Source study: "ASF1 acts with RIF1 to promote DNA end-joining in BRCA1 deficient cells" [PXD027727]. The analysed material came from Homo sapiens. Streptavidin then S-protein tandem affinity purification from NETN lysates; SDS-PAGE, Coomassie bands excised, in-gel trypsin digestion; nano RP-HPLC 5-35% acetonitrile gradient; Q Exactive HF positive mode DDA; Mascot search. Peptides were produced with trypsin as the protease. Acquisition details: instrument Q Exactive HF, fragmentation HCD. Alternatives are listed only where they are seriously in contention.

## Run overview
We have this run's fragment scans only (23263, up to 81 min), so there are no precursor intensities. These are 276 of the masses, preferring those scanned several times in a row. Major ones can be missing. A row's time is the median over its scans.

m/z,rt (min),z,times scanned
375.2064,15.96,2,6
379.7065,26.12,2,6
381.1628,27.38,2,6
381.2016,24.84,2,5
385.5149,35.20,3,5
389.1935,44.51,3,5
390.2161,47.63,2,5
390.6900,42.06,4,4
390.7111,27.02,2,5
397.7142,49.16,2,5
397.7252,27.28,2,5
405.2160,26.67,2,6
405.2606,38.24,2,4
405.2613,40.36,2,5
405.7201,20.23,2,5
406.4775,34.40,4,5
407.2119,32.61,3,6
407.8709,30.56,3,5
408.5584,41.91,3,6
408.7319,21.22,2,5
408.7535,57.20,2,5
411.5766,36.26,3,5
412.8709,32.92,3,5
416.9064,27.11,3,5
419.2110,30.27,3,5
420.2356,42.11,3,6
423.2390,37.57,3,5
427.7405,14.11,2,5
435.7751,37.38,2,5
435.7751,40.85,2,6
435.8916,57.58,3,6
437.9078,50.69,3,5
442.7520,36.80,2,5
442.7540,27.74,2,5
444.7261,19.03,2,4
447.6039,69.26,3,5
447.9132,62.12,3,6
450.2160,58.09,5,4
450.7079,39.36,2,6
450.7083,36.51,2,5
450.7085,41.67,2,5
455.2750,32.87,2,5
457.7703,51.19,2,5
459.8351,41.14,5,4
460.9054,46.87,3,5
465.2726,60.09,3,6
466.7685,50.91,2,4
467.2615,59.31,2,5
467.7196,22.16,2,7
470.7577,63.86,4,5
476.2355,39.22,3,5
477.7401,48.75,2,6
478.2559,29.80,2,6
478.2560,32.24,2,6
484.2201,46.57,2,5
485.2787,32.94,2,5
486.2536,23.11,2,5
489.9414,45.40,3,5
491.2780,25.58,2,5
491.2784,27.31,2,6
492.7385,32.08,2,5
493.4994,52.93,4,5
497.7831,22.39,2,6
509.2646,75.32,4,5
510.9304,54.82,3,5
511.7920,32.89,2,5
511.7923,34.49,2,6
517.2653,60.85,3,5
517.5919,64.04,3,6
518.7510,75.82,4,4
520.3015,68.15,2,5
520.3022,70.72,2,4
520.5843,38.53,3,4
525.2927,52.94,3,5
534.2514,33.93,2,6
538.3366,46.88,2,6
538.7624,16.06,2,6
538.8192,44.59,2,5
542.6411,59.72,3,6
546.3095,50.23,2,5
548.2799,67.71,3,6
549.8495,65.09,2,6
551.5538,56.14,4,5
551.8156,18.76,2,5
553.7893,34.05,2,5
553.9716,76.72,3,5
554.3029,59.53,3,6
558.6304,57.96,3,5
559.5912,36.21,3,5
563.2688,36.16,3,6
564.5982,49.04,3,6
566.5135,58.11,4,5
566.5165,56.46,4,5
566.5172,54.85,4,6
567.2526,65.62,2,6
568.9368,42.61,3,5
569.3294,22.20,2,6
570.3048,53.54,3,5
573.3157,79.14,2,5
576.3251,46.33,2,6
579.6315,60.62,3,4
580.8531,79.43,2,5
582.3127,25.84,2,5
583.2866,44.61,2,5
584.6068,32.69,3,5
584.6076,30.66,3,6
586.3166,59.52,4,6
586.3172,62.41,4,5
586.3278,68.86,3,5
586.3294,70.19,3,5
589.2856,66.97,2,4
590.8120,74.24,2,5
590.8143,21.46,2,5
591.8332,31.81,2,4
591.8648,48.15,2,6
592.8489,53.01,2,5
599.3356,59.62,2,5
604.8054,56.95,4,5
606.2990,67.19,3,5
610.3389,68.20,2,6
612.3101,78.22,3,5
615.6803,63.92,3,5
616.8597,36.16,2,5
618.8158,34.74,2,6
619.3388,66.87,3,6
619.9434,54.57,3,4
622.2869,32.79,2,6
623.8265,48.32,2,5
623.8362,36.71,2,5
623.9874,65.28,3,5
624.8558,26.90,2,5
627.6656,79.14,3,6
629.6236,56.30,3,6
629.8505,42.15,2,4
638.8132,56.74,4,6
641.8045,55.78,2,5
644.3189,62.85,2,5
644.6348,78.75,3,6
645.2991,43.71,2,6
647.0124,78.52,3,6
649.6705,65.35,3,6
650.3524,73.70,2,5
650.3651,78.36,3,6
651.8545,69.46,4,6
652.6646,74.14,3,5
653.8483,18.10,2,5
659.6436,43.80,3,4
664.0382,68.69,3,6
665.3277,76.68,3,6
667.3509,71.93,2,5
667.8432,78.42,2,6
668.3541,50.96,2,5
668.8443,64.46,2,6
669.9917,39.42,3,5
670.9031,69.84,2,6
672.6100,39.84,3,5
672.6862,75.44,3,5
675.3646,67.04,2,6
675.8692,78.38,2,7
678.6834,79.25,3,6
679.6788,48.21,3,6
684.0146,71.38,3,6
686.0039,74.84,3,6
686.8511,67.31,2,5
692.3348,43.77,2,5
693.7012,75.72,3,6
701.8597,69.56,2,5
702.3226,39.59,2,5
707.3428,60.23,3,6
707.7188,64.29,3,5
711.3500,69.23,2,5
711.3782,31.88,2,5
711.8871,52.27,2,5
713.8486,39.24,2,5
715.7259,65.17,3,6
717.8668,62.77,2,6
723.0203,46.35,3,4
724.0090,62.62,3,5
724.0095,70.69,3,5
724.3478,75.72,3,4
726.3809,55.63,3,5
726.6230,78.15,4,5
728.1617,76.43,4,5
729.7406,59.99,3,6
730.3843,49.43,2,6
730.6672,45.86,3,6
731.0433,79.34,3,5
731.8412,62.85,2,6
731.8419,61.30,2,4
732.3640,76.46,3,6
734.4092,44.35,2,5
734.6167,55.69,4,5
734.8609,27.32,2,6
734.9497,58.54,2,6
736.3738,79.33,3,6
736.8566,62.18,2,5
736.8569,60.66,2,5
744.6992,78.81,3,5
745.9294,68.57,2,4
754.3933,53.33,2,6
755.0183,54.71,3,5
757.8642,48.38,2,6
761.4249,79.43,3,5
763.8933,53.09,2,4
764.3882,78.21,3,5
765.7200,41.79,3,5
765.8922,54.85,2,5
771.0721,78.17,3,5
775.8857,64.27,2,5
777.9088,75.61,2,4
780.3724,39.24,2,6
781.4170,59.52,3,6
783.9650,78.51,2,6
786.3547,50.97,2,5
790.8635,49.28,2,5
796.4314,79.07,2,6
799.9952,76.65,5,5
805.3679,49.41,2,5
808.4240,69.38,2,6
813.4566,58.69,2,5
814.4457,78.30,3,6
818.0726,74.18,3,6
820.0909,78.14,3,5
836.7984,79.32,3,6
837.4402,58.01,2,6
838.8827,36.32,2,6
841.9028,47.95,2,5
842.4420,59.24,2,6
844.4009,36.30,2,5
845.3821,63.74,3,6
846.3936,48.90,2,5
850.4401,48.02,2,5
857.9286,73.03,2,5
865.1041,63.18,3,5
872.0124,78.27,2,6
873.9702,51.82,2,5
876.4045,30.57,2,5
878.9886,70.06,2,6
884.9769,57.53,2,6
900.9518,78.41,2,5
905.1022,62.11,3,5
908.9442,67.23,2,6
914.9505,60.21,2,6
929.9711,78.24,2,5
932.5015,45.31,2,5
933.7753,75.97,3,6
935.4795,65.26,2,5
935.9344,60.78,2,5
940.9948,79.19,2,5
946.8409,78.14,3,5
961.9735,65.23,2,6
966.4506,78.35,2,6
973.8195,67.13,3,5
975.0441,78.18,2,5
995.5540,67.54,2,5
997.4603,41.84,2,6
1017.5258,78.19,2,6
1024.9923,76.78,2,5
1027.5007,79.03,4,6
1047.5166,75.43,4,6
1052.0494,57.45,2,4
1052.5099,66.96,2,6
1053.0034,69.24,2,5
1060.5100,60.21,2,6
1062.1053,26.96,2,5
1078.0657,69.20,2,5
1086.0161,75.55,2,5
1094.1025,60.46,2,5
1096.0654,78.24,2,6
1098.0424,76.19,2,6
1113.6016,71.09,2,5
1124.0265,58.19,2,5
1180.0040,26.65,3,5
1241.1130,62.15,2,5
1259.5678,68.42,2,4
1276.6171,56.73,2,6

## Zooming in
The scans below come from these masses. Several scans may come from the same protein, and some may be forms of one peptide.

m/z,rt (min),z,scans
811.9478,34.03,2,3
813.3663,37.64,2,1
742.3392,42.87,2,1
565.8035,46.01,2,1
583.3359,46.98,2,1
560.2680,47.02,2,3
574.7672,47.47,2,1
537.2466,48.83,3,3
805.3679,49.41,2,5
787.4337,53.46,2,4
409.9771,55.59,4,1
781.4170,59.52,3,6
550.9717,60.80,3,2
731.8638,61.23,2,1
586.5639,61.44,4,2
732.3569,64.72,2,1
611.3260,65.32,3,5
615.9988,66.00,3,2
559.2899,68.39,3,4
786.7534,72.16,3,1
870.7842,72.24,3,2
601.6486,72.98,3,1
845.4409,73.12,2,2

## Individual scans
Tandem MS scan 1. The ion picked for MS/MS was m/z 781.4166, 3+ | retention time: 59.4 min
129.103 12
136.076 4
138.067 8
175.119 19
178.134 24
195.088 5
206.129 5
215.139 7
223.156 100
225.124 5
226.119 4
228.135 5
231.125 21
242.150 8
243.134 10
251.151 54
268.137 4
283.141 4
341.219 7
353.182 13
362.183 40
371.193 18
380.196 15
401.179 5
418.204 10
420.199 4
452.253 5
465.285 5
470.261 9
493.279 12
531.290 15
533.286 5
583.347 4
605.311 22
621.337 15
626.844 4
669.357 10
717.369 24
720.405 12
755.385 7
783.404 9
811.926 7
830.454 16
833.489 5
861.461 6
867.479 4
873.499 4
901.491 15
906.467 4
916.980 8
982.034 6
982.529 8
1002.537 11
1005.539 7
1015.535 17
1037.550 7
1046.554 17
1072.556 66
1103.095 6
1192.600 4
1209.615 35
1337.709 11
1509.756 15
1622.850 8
Labelled peaks:
y1	175.119
y3	418.204
y4	531.290
y5	717.369
y6	830.454
y7	901.491
y8	1015.535
y9	1072.556
y10	1209.615
y10++	605.311
y11	1337.709
y11++	669.357
y13	1509.756
y13++	755.385
y14	1622.850
y14++	811.926
y15++	861.461
y17++	982.034
y18++	1046.554
y19++	1103.095
b2	251.151
b3	380.196
b4	493.279
b5	621.337
b6	720.405
b7	833.489
b9	1005.539
y3-NH3	401.179
y16-NH3++	916.980
y18-H2O++	1037.550
b3-H2O	362.183
b11-H2O++	626.844
a2	223.156
a4	465.285
int. HG	195.088
int. IE-CO	215.139
int. IE-H2O	225.124
int. QV	228.135
int. IQ	242.150
int. IE	243.134
int. IQV	341.219
int. EIQ-H2O	353.182
int. EIQ	371.193
int. EIQV	470.261
y17++ M+1	982.529
Likeliest peptide: HIEIQVLGDKHGNALWLNER, 99%

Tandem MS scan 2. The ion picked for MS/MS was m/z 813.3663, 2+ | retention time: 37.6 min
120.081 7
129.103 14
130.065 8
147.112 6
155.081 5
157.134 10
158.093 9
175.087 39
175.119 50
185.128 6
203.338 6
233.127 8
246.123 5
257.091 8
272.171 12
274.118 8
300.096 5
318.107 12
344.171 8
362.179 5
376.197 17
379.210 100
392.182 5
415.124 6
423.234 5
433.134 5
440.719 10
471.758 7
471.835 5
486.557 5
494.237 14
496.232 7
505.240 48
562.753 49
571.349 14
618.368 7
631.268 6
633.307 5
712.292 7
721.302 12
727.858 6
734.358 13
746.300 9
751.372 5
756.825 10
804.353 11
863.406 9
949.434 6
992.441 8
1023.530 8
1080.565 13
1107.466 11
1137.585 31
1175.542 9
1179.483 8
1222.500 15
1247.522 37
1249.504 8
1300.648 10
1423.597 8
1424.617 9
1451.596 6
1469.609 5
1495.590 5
Labelled peaks:
y1	175.119
y3	379.210
y4	494.237
y6++	376.197
y7++	440.719
y8++	505.240
y9++	562.753
y11++	721.302
y12++	756.825
b2	185.128
b6	746.300
b10	1247.522
y1-NH3	158.093
y3-NH3	362.179
y5-NH3	633.307
y6-NH3	734.358
y7-NH3	863.406
y8-NH3	992.441
y8-H2O++	496.232
y9-NH3	1107.466
y10-NH3	1222.500
y11-H2O	1423.597
y11-H2O++	712.292
a2	157.134
prec-H2O++	804.353
int. AW(+15.99)-CO	246.123
int. AW(+15.99)	274.118
int. W(+15.99)D	318.107
int. W(+15.99)DD	433.134
Imm-F	120.081
Likeliest peptide: IAW(+15.99)DDEETRDGFR, 75%

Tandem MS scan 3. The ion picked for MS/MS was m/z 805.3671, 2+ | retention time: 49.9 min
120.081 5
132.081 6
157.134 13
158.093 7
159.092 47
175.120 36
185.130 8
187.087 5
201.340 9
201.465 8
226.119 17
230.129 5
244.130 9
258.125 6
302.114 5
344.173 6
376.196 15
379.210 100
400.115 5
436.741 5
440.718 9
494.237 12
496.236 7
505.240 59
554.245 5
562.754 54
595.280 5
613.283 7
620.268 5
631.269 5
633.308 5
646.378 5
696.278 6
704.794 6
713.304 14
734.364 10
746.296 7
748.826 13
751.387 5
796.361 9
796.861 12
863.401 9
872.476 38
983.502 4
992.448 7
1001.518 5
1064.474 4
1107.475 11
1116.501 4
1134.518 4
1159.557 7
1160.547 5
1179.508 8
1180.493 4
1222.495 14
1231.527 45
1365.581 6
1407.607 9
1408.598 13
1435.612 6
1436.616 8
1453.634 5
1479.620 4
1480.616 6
Labelled peaks:
y1	175.120
y3	379.210
y4	494.237
y6	751.387
y6++	376.196
y7++	440.718
y8++	505.240
y9++	562.754
y10++	620.268
y11++	713.304
y12++	748.826
b2	185.130
b9	1116.501
b10	1231.527
b12	1435.612
y1-NH3	158.093
y5-NH3	633.308
y6-NH3	734.364
y7-NH3	863.401
y8-NH3	992.448
y8-H2O++	496.236
y9-NH3	1107.475
y9-NH3++	554.245
y10-NH3	1222.495
y11-H2O	1407.607
y11-NH3++	704.794
y12-NH3	1479.620
a2	157.134
prec-H2O++	796.361
prec-NH3++	796.861
int. AW-CO	230.129
int. AW	258.125
int. WD	302.114
Imm-F	120.081
Imm-W	159.092
y11-H2O M+1	1408.598
b12 M+1	1436.616
y12-NH3 M+1	1480.616
Likeliest peptide: IAWDDEETRDGFR, 99%

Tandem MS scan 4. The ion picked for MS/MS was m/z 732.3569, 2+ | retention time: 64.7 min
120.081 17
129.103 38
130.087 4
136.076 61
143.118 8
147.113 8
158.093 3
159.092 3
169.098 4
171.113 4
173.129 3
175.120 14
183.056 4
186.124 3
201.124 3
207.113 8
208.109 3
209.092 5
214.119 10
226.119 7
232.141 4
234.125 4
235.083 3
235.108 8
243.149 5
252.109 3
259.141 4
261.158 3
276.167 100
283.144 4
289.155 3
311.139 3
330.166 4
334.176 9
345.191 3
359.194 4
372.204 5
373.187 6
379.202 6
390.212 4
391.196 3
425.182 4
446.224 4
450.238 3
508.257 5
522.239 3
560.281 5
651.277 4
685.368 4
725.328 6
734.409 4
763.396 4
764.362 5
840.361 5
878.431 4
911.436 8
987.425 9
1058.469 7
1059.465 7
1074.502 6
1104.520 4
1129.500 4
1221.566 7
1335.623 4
Labelled peaks:
y1	175.120
y2	276.167
y3	391.196
y4	522.239
y5	651.277
y6	764.362
y7	911.436
y8	1074.502
y9	1221.566
y10	1335.623
b2	243.149
b3	390.212
y1-NH3	158.093
y2-NH3	259.141
b2-NH3	226.119
b3-H2O	372.204
b3-NH3	373.187
int. FY-CO	283.144
int. FY	311.139
int. NFY	425.182
Imm-F	120.081
Imm-Y	136.076
Likeliest peptide: KNFYFLEMN(+0.98)TR, 99%

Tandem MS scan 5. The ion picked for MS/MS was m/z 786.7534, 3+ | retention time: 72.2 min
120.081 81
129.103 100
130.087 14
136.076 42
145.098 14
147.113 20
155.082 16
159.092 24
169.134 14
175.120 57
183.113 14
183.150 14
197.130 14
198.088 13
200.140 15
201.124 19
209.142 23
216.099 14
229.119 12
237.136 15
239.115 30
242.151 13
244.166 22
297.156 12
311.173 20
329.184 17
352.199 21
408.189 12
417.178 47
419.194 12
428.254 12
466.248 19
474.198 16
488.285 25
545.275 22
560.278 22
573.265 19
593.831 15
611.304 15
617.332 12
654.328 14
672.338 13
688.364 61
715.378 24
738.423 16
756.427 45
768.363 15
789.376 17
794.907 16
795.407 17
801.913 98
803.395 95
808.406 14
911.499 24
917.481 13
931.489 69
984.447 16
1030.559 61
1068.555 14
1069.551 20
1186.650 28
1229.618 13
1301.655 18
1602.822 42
Labelled peaks:
y1	175.120
y4	488.285
y5	617.332
y6	688.364
y7	803.395
y8	931.489
y8++	466.248
y9	1030.559
y11	1186.650
y11++	593.831
y15	1602.822
y15++	801.913
b2	200.140
b3	329.184
b4	428.254
b7	756.427
b12	1229.618
b2-NH3	183.113
b3-H2O	311.173
b7-H2O	738.423
int. PG	155.082
int. NT-H2O	198.088
int. EV-CO	201.124
int. NT	216.099
int. EV	229.119
int. PGFD	417.178
int. FDGV	419.194
int. PGFDG	474.198
int. PGFDGV	573.265
Imm-F	120.081
Likeliest peptide: KAEVNTIPGFDGVVKDAEE(+14.02)AVR, 85%

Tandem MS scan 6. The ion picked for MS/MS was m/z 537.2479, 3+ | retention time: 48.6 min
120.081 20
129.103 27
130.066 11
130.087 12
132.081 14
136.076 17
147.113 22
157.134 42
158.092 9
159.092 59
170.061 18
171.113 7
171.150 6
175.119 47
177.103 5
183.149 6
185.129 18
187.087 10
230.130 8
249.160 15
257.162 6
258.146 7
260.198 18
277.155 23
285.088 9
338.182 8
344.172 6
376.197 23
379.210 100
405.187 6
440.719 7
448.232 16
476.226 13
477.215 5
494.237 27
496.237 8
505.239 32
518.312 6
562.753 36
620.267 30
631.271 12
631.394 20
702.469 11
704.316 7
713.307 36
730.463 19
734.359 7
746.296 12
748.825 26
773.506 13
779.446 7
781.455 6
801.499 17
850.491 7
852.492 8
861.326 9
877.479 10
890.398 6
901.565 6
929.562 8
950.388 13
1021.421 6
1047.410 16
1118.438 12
The same neutral mass as scan 3, at another charge. The peaks in common include that scan's y4, y6++, y7++, y8++, y9++, y10++, y11++ and y12++.
Labelled peaks:
y1	175.119
y3	379.210
y4	494.237
y6++	376.197
y7++	440.719
y8++	505.239
y9++	562.753
y10++	620.267
y11++	713.307
y12++	748.825
b2	185.129
y1-NH3	158.092
y4-H2O	476.226
y4-NH3	477.215
y6-NH3	734.359
y8-H2O++	496.237
a2	157.134
Imm-F	120.081
Imm-W	159.092
Likeliest peptide: IAWDDEETRDGFR, 99%

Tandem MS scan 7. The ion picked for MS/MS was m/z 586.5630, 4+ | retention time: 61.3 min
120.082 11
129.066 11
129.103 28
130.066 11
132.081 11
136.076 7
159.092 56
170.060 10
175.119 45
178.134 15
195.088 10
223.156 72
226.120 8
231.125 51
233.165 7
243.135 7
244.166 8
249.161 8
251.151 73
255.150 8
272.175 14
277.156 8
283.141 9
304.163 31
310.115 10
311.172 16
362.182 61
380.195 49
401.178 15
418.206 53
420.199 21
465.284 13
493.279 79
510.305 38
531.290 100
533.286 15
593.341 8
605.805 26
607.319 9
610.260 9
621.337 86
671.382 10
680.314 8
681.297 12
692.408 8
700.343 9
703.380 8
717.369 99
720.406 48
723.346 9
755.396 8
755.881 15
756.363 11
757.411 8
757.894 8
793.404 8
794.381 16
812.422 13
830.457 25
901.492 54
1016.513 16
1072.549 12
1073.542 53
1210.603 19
Relative to scan 1, this peptide measures about 0.99 Da heavier. The peaks in common include scan 1's b5, b6, y1, y3, y4, y5, y6 and y7. Moved by the same mass, divided by the ion's charge: that scan's y8 to 1016.513, y9 to 1073.542, y10 to 1210.603, y10++ to 605.805, y13++ to 755.881.
Labelled peaks:
y1	175.119
y2	304.163
y3	418.206
y4	531.290
y5	717.369
y6	830.457
y7	901.492
y8	1016.513
y9	1073.542
y10	1210.603
y10++	605.805
y13++	755.881
y14++	812.422
b2	251.151
b3	380.195
b4	493.279
b5	621.337
b5++	311.172
b6	720.406
y3-NH3	401.178
y5-NH3	700.343
b3-H2O	362.182
b6-NH3	703.380
a2	223.156
a4	465.284
a5	593.341
a6	692.408
int. HG	195.088
int. IE	243.135
int. HGN(+0.98)	310.115
Imm-W	159.092
Likeliest peptide: HIEIQVLGDKHGN(+0.98)ALWLNER, 99%

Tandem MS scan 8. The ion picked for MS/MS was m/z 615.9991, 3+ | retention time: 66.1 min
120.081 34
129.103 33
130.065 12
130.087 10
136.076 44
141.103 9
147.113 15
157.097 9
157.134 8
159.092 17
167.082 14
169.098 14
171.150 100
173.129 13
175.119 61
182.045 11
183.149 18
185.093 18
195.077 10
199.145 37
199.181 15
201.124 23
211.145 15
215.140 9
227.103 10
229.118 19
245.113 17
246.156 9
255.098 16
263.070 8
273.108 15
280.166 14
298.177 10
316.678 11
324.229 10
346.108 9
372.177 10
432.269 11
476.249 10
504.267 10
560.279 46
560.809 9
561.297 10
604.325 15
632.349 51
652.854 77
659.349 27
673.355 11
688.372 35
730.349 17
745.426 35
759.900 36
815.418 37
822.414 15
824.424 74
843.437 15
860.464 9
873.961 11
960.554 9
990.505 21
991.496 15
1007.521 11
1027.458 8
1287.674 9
Labelled peaks:
y1	175.119
y3	432.269
y5	632.349
y5++	316.678
y7	860.464
y8	1007.521
y8++	504.267
y9++	560.809
y10++	604.325
y11++	652.854
y12++	688.372
y13++	759.900
y14++	824.424
y15++	873.961
b2	199.145
y6-NH3	730.349
y7-NH3	843.437
y8-NH3	990.505
y11-NH3	1287.674
y14-H2O++	815.418
a2	171.150
int. AP-CO	141.103
int. PS-CO	157.097
int. PS-H2O	167.082
int. AP	169.098
int. SI-CO	173.129
int. PS	185.093
int. SI	201.124
int. VE	229.118
int. EE(+14.02)-CO	245.113
int. EE(+14.02)-H2O	255.098
int. EE(+14.02)	273.108
int. PSI-H2O	280.166
int. PSI	298.177
int. VEE(+14.02)	372.177
int. PSIFLD	673.355
Imm-F	120.081
Likeliest peptide: VVEE(+14.02)APSIFLDAETRR, 90%

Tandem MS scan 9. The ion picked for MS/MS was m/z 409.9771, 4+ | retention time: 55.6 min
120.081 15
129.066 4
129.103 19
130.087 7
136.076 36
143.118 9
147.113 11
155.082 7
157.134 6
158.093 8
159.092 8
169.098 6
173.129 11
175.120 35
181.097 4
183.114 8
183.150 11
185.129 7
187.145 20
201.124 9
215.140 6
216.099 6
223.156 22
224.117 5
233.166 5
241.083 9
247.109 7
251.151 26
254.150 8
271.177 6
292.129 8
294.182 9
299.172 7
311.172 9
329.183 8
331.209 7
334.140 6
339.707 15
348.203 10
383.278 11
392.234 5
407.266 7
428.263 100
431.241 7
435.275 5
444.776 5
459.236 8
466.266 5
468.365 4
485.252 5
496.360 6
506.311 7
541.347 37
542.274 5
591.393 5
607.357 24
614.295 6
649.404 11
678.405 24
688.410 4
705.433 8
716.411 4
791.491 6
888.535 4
Labelled peaks:
y1	175.120
y3	331.209
y4	428.263
y5	541.347
y5++	271.177
y6	678.405
y6++	339.707
y7	791.491
y8	888.535
y8++	444.776
b2	201.124
b3	329.183
y1-NH3	158.093
b2-H2O	183.114
b3-H2O	311.172
a2	173.129
int. PG	155.082
int. SQ	216.099
int. LH-CO	223.156
int. LH	251.151
int. PGV	254.150
int. QY	292.129
int. PLH	348.203
Imm-Y	136.076
Likeliest peptide: LSQYQEPLHLPGVR, 99%

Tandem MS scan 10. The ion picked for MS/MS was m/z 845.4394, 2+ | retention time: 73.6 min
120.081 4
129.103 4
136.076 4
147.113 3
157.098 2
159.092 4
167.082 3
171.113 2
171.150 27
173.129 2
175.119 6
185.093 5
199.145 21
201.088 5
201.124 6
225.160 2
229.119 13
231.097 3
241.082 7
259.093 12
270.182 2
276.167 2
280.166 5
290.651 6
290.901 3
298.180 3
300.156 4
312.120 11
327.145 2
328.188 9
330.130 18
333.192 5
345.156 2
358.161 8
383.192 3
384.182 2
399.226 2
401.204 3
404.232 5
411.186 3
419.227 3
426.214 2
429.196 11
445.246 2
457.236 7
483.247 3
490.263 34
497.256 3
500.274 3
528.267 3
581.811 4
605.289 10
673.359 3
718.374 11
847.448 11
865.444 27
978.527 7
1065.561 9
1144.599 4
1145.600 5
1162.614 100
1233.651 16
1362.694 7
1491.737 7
Labelled peaks:
y1	175.119
y2	276.167
y3	419.227
y4	490.263
y5	605.289
y6	718.374
y7	865.444
y8	978.527
y9	1065.561
y10	1162.614
y10++	581.811
y11	1233.651
y12	1362.694
y13	1491.737
b2	199.145
b3	328.188
b5	528.267
y10-H2O	1144.599
a2	171.150
a5	500.274
int. PS-CO	157.098
int. PS-H2O	167.082
int. SI-CO	173.129
int. PS	185.093
int. EA	201.088
int. SI	201.124
int. VE	229.119
int. EE-CO	231.097
int. EE-H2O	241.082
int. EE	259.093
int. LDA	300.156
int. EEA-H2O	312.120
int. EEA	330.130
int. VEE	358.161
int. VEEA	429.196
int. PSIF	445.246
int. PSIFLD	673.359
Imm-F	120.081
y10-H2O M+1	1145.600
Likeliest peptide: VVEEAPSIFLDAE(+14.02)TR, 90%

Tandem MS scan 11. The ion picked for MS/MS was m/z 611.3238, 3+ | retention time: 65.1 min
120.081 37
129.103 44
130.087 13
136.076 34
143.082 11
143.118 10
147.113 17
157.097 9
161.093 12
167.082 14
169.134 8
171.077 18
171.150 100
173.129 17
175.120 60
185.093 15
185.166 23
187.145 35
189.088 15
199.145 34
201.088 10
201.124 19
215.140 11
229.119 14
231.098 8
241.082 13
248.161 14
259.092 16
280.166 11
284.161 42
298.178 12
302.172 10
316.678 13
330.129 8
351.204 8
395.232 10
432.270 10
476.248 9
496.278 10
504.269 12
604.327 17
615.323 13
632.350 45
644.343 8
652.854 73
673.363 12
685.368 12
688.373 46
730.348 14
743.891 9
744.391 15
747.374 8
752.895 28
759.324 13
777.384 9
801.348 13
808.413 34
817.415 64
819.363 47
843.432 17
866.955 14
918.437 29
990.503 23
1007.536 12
Relative to scan 8, the neutral mass is about 14.03 Da lighter. Recurring here: that scan's y3, y5, y5++, y8, y8++, y10++, y11++ and y12++. Shifted by that mass, divided by the ion's charge: scan 8's y13++ to 752.895, y14++ to 817.415, y15++ to 866.955.
Labelled peaks:
y1	175.120
y3	432.270
y5	632.350
y5++	316.678
y6	747.374
y8	1007.536
y8++	504.269
y10++	604.327
y11++	652.854
y12++	688.373
y13++	752.895
y14++	817.415
y15++	866.955
b2	199.145
y5-NH3	615.323
y6-NH3	730.348
y7-NH3	843.432
y8-NH3	990.503
y11-NH3++	644.343
y13-H2O++	743.891
y14-H2O++	808.413
a2	171.150
int. PS-CO	157.097
int. PS-H2O	167.082
int. SI-CO	173.129
int. PS	185.093
int. EA	201.088
int. SI	201.124
int. VE	229.119
int. ET	231.098
int. EE-H2O	241.082
int. EE	259.092
int. PSI-H2O	280.166
int. PSI	298.178
int. EEA	330.129
Imm-F	120.081
y13-H2O++ M+1	744.391
Likeliest peptide: VVEEAPSIFLDAETRR, 99%

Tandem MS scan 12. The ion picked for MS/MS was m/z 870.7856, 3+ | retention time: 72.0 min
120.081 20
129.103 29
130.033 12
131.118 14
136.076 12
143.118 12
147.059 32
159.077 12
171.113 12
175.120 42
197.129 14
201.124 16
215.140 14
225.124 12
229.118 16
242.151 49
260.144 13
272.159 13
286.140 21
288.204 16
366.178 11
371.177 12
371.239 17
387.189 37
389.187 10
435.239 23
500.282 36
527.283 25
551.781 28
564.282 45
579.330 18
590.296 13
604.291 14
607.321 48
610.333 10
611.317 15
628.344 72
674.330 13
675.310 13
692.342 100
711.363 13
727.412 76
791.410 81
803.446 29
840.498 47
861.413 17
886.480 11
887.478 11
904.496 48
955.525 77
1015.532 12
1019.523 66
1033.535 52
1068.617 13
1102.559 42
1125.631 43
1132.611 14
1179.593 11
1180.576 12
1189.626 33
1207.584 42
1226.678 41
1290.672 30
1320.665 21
Labelled peaks:
y1	175.120
y2	288.204
y3	435.239
y4	564.282
y5	692.342
y6	791.410
y8	1019.523
y9	1132.611
y10	1189.626
y11	1290.672
b2	242.151
b5	607.321
b7	803.446
b8	904.496
b9	1033.535
b10	1207.584
b10++	604.291
b11	1320.665
b12++	711.363
y3-CH4SO	371.239
y4-CH4SO	500.282
y5-CH4SO	628.344
y5-H2O	674.330
y5-NH3	675.310
y6-CH4SO	727.412
y7-CH4SO	840.498
y8-CH4SO	955.525
y10-CH4SO	1125.631
y11-CH4SO	1226.678
b2-NH3	225.124
b5-NH3	590.296
b8-H2O	886.480
b9-H2O	1015.532
a5	579.330
a10	1179.593
int. GL-CO	143.118
int. TG	159.077
int. GL	171.113
int. PV	197.129
int. VT	201.124
int. IT	215.140
int. VE	229.118
int. ITG	272.159
int. GLD	286.140
int. VEH	366.178
int. C[+71.0371]IT-H2O	371.177
int. TGLD	387.189
int. C[+71.0371]IT	389.187
b8-H2O M+1	887.478
Likeliest peptide: LQVEHPVTEC[+71.0371]ITGLDLVQEM[+15.9949]IR, 90%

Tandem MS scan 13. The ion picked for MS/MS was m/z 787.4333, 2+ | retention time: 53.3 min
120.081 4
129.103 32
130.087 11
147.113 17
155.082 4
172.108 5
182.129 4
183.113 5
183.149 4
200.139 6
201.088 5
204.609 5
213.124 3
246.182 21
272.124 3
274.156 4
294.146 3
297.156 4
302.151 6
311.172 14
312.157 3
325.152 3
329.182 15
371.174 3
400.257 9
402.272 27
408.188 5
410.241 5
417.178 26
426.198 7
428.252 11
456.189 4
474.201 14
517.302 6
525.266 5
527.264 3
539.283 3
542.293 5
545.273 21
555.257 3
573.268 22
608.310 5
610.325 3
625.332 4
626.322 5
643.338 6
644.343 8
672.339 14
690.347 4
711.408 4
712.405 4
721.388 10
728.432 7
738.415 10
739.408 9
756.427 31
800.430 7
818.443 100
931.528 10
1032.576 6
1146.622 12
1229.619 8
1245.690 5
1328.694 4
Relative to scan 5, the neutral mass is about 784.39 Da lighter. Shared peaks include that scan's b2, b3, b4, b7 and b12. Shifted by that mass: that scan's y11 to 402.272 (y4 here), y15 to 818.443 (y8 here).
Labelled peaks:
y1	147.113
y2	246.182
y4	402.272
y5	517.302
y7	721.388
y8	818.443
y9	931.528
y10	1032.576
y11	1146.622
y12	1245.690
b2	200.139
b3	329.182
b4	428.252
b5	542.293
b6	643.338
b7	756.427
b12	1229.619
b13	1328.694
y1-H2O	129.103
y1-NH3	130.087
y8-H2O	800.430
b2-H2O	182.129
b2-NH3	183.113
b3-H2O	311.172
b3-NH3	312.157
b4-H2O	410.241
b5-NH3	525.266
b6-H2O	625.332
b6-NH3	626.322
b7-H2O	738.415
b7-NH3	739.408
a4	400.257
a7	728.432
int. PG	155.082
int. AE	201.088
int. DGV	272.124
int. PGF	302.151
int. PGFD	417.178
int. PGFDG	474.201
int. PGFDGV	573.268
Imm-F	120.081
Likeliest peptide: KAEVNTIPGFDGVVK, 99%

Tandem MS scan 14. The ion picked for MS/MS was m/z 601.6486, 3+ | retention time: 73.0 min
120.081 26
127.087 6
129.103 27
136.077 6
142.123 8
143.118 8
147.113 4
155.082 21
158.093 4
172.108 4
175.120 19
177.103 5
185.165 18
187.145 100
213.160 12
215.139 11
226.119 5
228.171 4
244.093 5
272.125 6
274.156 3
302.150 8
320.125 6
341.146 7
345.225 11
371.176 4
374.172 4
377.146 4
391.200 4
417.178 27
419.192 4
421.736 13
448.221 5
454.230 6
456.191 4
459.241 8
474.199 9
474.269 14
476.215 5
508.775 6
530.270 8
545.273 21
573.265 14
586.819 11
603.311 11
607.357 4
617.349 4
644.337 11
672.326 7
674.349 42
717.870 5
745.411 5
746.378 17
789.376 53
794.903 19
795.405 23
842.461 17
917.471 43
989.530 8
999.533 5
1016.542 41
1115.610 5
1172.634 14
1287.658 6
Labelled peaks:
y1	175.120
y3	345.225
y4	474.269
y5	603.311
y6	674.349
y7	789.376
y8	917.471
y8++	459.241
y9	1016.542
y9++	508.775
y10	1115.610
y11	1172.634
y11++	586.819
y12	1287.658
y12++	644.337
y13++	717.870
y14++	746.378
y15++	794.903
y15+++	530.270
b2	215.139
y1-NH3	158.093
a2	187.145
int. PG-CO	127.087
int. PG	155.082
int. VK	228.171
int. DGV	272.125
int. PGF	302.150
int. GFD	320.125
int. GFDG	377.146
int. PGFD	417.178
int. FDGV	419.192
int. PGFDG	474.199
int. PGFDGV	573.265
Imm-F	120.081
y15++ M+1	795.405
Likeliest peptide: TIPGFDGVVKDAEEAVR, 99%

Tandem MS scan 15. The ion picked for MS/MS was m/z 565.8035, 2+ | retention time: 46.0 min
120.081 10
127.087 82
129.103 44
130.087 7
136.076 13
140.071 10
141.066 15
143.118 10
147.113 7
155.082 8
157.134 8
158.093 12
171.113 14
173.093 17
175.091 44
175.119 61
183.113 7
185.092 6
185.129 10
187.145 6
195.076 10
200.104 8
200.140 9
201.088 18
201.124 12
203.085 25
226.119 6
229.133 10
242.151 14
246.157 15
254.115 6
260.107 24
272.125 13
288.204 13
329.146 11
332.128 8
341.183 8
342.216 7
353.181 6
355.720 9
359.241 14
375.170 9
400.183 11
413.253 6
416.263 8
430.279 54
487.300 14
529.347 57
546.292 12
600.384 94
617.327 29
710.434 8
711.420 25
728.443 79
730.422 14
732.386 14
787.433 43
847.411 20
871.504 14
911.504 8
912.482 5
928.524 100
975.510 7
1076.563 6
Labelled peaks:
y1	175.119
y2	246.157
y3	359.241
y4	430.279
y5	529.347
y6	600.384
y7	728.443
y8	871.504
y9	928.524
b2	203.085
b3	260.107
y1-NH3	158.093
y2-NH3	229.133
y3-NH3	342.216
y4-NH3	413.253
y7-NH3	711.420
y9-NH3	911.504
a2	175.091
int. AV-CO	143.118
int. AL-CO	157.134
int. AV	171.113
int. GE(+14.02)-CO	173.093
int. AL	185.129
int. QA	200.104
int. GE(+14.02)	201.088
int. AVA	242.151
int. E(+14.02)Q-H2O	254.115
int. E(+14.02)Q	272.125
int. GE(+14.02)Q	329.146
int. MGE(+14.02)	332.128
int. GE(+14.02)QA	400.183
Likeliest peptide: AMGE(+14.02)QAVALAR, 90%

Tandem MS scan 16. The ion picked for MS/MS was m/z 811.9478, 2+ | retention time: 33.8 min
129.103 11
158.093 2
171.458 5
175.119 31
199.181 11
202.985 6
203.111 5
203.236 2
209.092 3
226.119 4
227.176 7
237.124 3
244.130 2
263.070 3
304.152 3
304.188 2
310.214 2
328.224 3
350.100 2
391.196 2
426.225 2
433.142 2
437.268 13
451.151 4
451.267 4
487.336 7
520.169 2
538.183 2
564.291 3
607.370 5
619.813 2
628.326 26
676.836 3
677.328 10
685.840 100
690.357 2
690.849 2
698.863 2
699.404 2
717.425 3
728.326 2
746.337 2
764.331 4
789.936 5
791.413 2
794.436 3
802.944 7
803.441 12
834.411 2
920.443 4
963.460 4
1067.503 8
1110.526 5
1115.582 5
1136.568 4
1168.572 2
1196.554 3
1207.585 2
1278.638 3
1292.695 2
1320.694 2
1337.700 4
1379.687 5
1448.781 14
Labelled peaks:
y1	175.119
y4	487.336
y6	717.425
y7++	437.268
y12++	698.863
b2	227.176
b3	328.224
b10	1136.568
b11	1207.585
b12	1320.694
b13	1448.781
y1-NH3	158.093
y10-NH3	1115.582
y11-NH3	1278.638
y12-NH3	1379.687
y12-NH3++	690.357
b3-H2O	310.214
a2	199.181
a12	1292.695
prec-H2O++	802.944
prec-NH3++	803.441
Likeliest peptide: LITYGSDRTEALKR, 99%

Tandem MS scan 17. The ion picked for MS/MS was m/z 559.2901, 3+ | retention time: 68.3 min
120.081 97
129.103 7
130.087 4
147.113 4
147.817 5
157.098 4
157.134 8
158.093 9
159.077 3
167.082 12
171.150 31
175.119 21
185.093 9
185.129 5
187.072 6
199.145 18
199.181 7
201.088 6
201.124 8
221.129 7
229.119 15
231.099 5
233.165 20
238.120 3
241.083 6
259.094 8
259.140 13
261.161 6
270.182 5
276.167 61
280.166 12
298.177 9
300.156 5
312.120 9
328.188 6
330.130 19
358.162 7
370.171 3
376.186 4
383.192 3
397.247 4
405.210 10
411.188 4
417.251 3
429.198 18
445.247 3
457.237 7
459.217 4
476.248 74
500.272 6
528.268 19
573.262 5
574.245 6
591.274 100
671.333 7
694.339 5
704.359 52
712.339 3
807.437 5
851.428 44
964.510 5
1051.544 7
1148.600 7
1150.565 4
Compared with scan 10, this peptide measures about 14.02 Da lighter. Shared peaks include that scan's b2, b3, b5, y1 and y2. Shifted by that mass: that scan's y3 to 405.210, y4 to 476.248, y5 to 591.274, y6 to 704.359, y7 to 851.428.
Labelled peaks:
y1	175.119
y2	276.167
y3	405.210
y4	476.248
y5	591.274
y6	704.359
y7	851.428
y8	964.510
y9	1051.544
y10	1148.600
b2	199.145
b3	328.188
b5	528.268
y1-NH3	158.093
y2-NH3	259.140
y4-NH3	459.217
y5-H2O	573.262
y5-NH3	574.245
b7-H2O	694.339
a2	171.150
a5	500.272
int. PS-CO	157.098
int. DA-CO	159.077
int. PS-H2O	167.082
int. PS	185.093
int. DA	187.072
int. EA	201.088
int. SI	201.124
int. VE	229.119
int. ET	231.099
int. IF-CO	233.165
int. EE-H2O	241.083
int. EE	259.094
int. IF	261.161
int. PSI-H2O	280.166
int. PSI	298.177
int. LDA	300.156
int. EEA-H2O	312.120
int. EEA	330.130
int. VEE	358.162
int. FLD	376.186
int. VEEA	429.198
int. PSIF	445.247
Imm-F	120.081
Likeliest peptide: VVEEAPSIFLDAETR, 99%

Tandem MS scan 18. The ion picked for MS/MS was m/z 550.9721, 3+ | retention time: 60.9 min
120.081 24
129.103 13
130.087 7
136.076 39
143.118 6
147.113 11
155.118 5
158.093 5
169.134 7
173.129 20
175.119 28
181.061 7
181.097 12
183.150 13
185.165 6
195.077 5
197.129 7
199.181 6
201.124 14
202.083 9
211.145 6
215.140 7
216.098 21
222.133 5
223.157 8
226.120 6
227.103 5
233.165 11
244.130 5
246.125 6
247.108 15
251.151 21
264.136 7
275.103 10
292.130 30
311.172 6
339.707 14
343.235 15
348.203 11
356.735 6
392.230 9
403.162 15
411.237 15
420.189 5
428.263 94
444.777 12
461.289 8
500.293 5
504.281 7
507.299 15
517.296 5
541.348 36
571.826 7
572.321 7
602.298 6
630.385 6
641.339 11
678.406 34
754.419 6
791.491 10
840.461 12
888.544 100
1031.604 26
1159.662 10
Against scan 9, the neutral mass is about 14.02 Da heavier. The peaks in common include scan 9's y1, y4, y5, y6, y6++, y7, y8 and y8++.
Labelled peaks:
y1	175.119
y4	428.263
y5	541.348
y6	678.406
y6++	339.707
y7	791.491
y8	888.544
y8++	444.777
y9	1031.604
y10	1159.662
b2	201.124
y1-NH3	158.093
y4-NH3	411.237
y9-H2O++	507.299
y10-NH3++	571.826
b3-H2O	311.172
b5-H2O	602.298
a2	173.129
int. PL-CO	183.150
int. PL	211.145
int. SQ	216.098
int. LH-CO	223.157
int. LH	251.151
int. QY-CO	264.136
int. QY	292.130
int. PLH	348.203
int. QYQ	420.189
int. PLHL	461.289
Imm-Y	136.076
Likeliest peptide: LSQYQE(+14.02)PLHLPGVR, 90%

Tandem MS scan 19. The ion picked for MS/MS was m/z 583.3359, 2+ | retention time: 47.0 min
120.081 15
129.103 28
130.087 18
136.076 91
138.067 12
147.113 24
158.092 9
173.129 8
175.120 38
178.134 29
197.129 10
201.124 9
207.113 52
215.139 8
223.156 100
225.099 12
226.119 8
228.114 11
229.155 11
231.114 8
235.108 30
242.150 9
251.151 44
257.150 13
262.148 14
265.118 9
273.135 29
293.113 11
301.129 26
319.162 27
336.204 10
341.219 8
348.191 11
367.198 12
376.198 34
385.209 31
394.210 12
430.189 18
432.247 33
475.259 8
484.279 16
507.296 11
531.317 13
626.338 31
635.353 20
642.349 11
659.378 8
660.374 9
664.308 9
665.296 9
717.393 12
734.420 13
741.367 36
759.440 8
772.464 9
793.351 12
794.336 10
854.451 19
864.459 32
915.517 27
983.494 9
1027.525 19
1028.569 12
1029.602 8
Labelled peaks:
y1	147.113
y3	319.162
y4	432.247
y5	531.317
y6	659.378
y7	772.464
y8	915.517
b2	251.151
b3	394.210
b4	507.296
b5	635.353
b6	734.420
y1-H2O	129.103
y1-NH3	130.087
y6-NH3	642.349
b3-H2O	376.198
b6-NH3	717.393
a2	223.156
int. IQV	341.219
int. E(+14.02)IQ-H2O	367.198
int. E(+14.02)IQ	385.209
int. E(+14.02)IQV	484.279
Likeliest peptide: HIE(+14.02)IQVLGDK, 90%

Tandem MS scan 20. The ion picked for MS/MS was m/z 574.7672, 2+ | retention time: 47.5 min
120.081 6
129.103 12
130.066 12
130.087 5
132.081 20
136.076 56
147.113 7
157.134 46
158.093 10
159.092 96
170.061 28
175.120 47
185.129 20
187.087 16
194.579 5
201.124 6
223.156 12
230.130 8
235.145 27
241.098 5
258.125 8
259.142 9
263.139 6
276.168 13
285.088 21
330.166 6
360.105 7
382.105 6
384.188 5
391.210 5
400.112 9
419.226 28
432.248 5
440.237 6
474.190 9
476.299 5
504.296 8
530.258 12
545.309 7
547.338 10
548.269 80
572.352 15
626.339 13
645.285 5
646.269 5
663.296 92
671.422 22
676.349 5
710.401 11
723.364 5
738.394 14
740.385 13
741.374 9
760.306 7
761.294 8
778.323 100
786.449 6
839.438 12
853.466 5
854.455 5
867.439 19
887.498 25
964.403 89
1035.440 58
Labelled peaks:
y1	175.120
y2	276.168
y3	419.226
y4	548.269
y5	663.296
y6	778.323
y7	964.403
y8	1035.440
b2	185.129
y1-NH3	158.093
y2-NH3	259.142
y4-H2O	530.258
y5-H2O	645.285
y5-NH3	646.269
y6-H2O	760.306
y6-NH3	761.294
y7-NH3++	474.190
a2	157.134
int. AW-CO	230.130
int. AW	258.125
int. DDE	360.105
Imm-W	159.092
Likeliest peptide: IAWDDEE(+14.02)TR, 85%

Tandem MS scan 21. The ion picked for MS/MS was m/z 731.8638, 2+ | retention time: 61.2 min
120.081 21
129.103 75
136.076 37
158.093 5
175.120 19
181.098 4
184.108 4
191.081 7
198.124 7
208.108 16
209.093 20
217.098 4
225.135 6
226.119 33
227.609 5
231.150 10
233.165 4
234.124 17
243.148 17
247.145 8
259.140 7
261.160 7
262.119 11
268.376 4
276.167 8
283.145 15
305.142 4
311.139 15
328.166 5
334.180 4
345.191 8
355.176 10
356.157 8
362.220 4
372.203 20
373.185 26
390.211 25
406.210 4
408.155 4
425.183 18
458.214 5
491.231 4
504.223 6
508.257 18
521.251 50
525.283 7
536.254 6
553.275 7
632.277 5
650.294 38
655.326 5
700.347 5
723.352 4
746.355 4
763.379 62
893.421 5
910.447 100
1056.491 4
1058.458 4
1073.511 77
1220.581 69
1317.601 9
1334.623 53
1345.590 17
Against scan 4, this peptide measures about 0.99 Da lighter. The peaks in common include that scan's b2, b3, y1 and y2. Moved by the same mass: scan 4's y4 to 521.251, y5 to 650.294, y6 to 763.379, y7 to 910.447, y9 to 1220.581.
Labelled peaks:
y1	175.120
y2	276.167
y4	521.251
y5	650.294
y6	763.379
y7	910.447
y9	1220.581
y10	1334.623
b2	243.148
b3	390.211
b4	553.275
b5	700.347
b8	1073.511
y1-NH3	158.093
y2-NH3	259.140
y4-NH3	504.223
y5-H2O	632.277
y6-NH3	746.355
y7-NH3	893.421
y10-NH3	1317.601
b2-H2O	225.135
b2-NH3	226.119
b3-H2O	372.203
b3-NH3	373.185
b4-NH3	536.254
b8-NH3	1056.491
a3	362.220
a4	525.283
prec-NH3++	723.352
int. FL-CO	233.165
int. NF-CO	234.124
int. FL	261.160
int. NF	262.119
int. FY-CO	283.145
int. FY	311.139
int. NFY	425.183
Imm-F	120.081
Imm-Y	136.076
Likeliest peptide: KNFYFLEMNTR, 99%

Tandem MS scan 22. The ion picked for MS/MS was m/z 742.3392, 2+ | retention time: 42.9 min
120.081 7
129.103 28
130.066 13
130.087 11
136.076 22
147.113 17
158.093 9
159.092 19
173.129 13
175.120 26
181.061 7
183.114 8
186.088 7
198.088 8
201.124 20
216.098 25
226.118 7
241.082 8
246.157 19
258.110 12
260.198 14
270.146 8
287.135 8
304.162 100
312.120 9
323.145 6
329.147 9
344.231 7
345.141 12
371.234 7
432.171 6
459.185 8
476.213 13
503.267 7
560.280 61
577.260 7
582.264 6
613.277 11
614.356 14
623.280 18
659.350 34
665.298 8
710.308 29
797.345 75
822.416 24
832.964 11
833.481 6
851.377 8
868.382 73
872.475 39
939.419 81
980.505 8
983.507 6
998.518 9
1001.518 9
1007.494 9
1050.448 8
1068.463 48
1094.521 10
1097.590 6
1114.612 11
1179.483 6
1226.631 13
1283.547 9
Labelled peaks: nothing assigned
Likeliest peptide: none found

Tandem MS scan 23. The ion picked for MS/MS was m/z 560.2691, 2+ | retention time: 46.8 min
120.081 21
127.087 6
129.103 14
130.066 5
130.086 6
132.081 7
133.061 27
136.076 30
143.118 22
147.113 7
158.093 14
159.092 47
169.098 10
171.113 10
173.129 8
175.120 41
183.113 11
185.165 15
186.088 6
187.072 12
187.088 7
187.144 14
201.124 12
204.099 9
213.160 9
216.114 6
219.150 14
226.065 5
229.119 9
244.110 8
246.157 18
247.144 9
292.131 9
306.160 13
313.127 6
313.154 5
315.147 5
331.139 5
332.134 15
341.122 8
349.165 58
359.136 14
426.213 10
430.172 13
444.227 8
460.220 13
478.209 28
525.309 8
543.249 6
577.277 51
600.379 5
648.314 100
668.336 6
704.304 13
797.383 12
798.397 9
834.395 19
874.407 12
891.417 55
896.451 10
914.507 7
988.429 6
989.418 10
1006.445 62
Labelled peaks:
y1	175.120
y2	349.165
y3	478.209
y4	577.277
y5	648.314
y6	834.395
y7	891.417
y8	1006.445
b2	229.119
y1-NH3	158.093
y8-H2O	988.429
y8-NH3	989.418
a2	201.124
int. AV-CO	143.118
int. AV	171.113
int. GW-CO	216.114
int. GW	244.110
int. GWA	315.147
int. N[+0.9840]GW	359.136
int. N[+0.9840]GWA	430.172
Imm-W	159.092
Likeliest peptide: IN[+0.9840]GWAVEC[+71.0371]R, 90%

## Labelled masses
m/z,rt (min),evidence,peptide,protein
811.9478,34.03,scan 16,LITYGSDRTEALKR,PCCA
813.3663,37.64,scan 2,IAW(+15.99)DDEETRDGFR (uncertain),"PCCA, if the peptide is right"
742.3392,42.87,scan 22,unassigned,-
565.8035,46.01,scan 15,AMGE(+14.02)QAVALAR,PCCA
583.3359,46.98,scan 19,HIE(+14.02)IQVLGDK,PCCA
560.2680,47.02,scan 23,IN[+0.9840]GWAVEC[+71.0371]R,PCCA
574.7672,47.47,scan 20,IAWDDEE(+14.02)TR,PCCA
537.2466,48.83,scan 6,IAWDDEETRDGFR,PCCA
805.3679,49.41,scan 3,IAWDDEETRDGFR,PCCA
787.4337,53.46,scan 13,KAEVNTIPGFDGVVK,PCCA
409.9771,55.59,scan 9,LSQYQEPLHLPGVR,PCCA
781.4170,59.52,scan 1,HIEIQVLGDKHGNALWLNER,PCCA
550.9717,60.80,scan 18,LSQYQE(+14.02)PLHLPGVR,PCCA
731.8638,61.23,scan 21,KNFYFLEMNTR,PCCA
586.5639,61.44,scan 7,HIEIQVLGDKHGN(+0.98)ALWLNER,PCCA
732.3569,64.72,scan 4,KNFYFLEMN(+0.98)TR,PCCA
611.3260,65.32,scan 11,VVEEAPSIFLDAETRR,PCCA
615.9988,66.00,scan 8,VVEE(+14.02)APSIFLDAETRR,PCCA
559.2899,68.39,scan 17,VVEEAPSIFLDAETR,PCCA
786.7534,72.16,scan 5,KAEVNTIPGFDGVVKDAEE(+14.02)AVR,PCCA
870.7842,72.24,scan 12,LQVEHPVTEC[+71.0371]ITGLDLVQEM[+15.9949]IR,PCCA
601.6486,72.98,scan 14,TIPGFDGVVKDAEEAVR,PCCA
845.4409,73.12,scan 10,VVEEAPSIFLDAE(+14.02)TR,PCCA

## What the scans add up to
- Scans 1, 3, 4, 5, 6, 7, 8, 9, 10, 11, 12, 13, 14, 15, 16, 17, 18, 19, 20, 21 and 23: 15 peptides of Propionyl-CoA carboxylase alpha chain, mitochondrial (PCCA, P05165). These scans cover residues 186-207, 231-243, 269-288, 299-325, 343-375, 391-399, 417-430 and 452-465 of its 728 residues. Scan 2 may belong here too.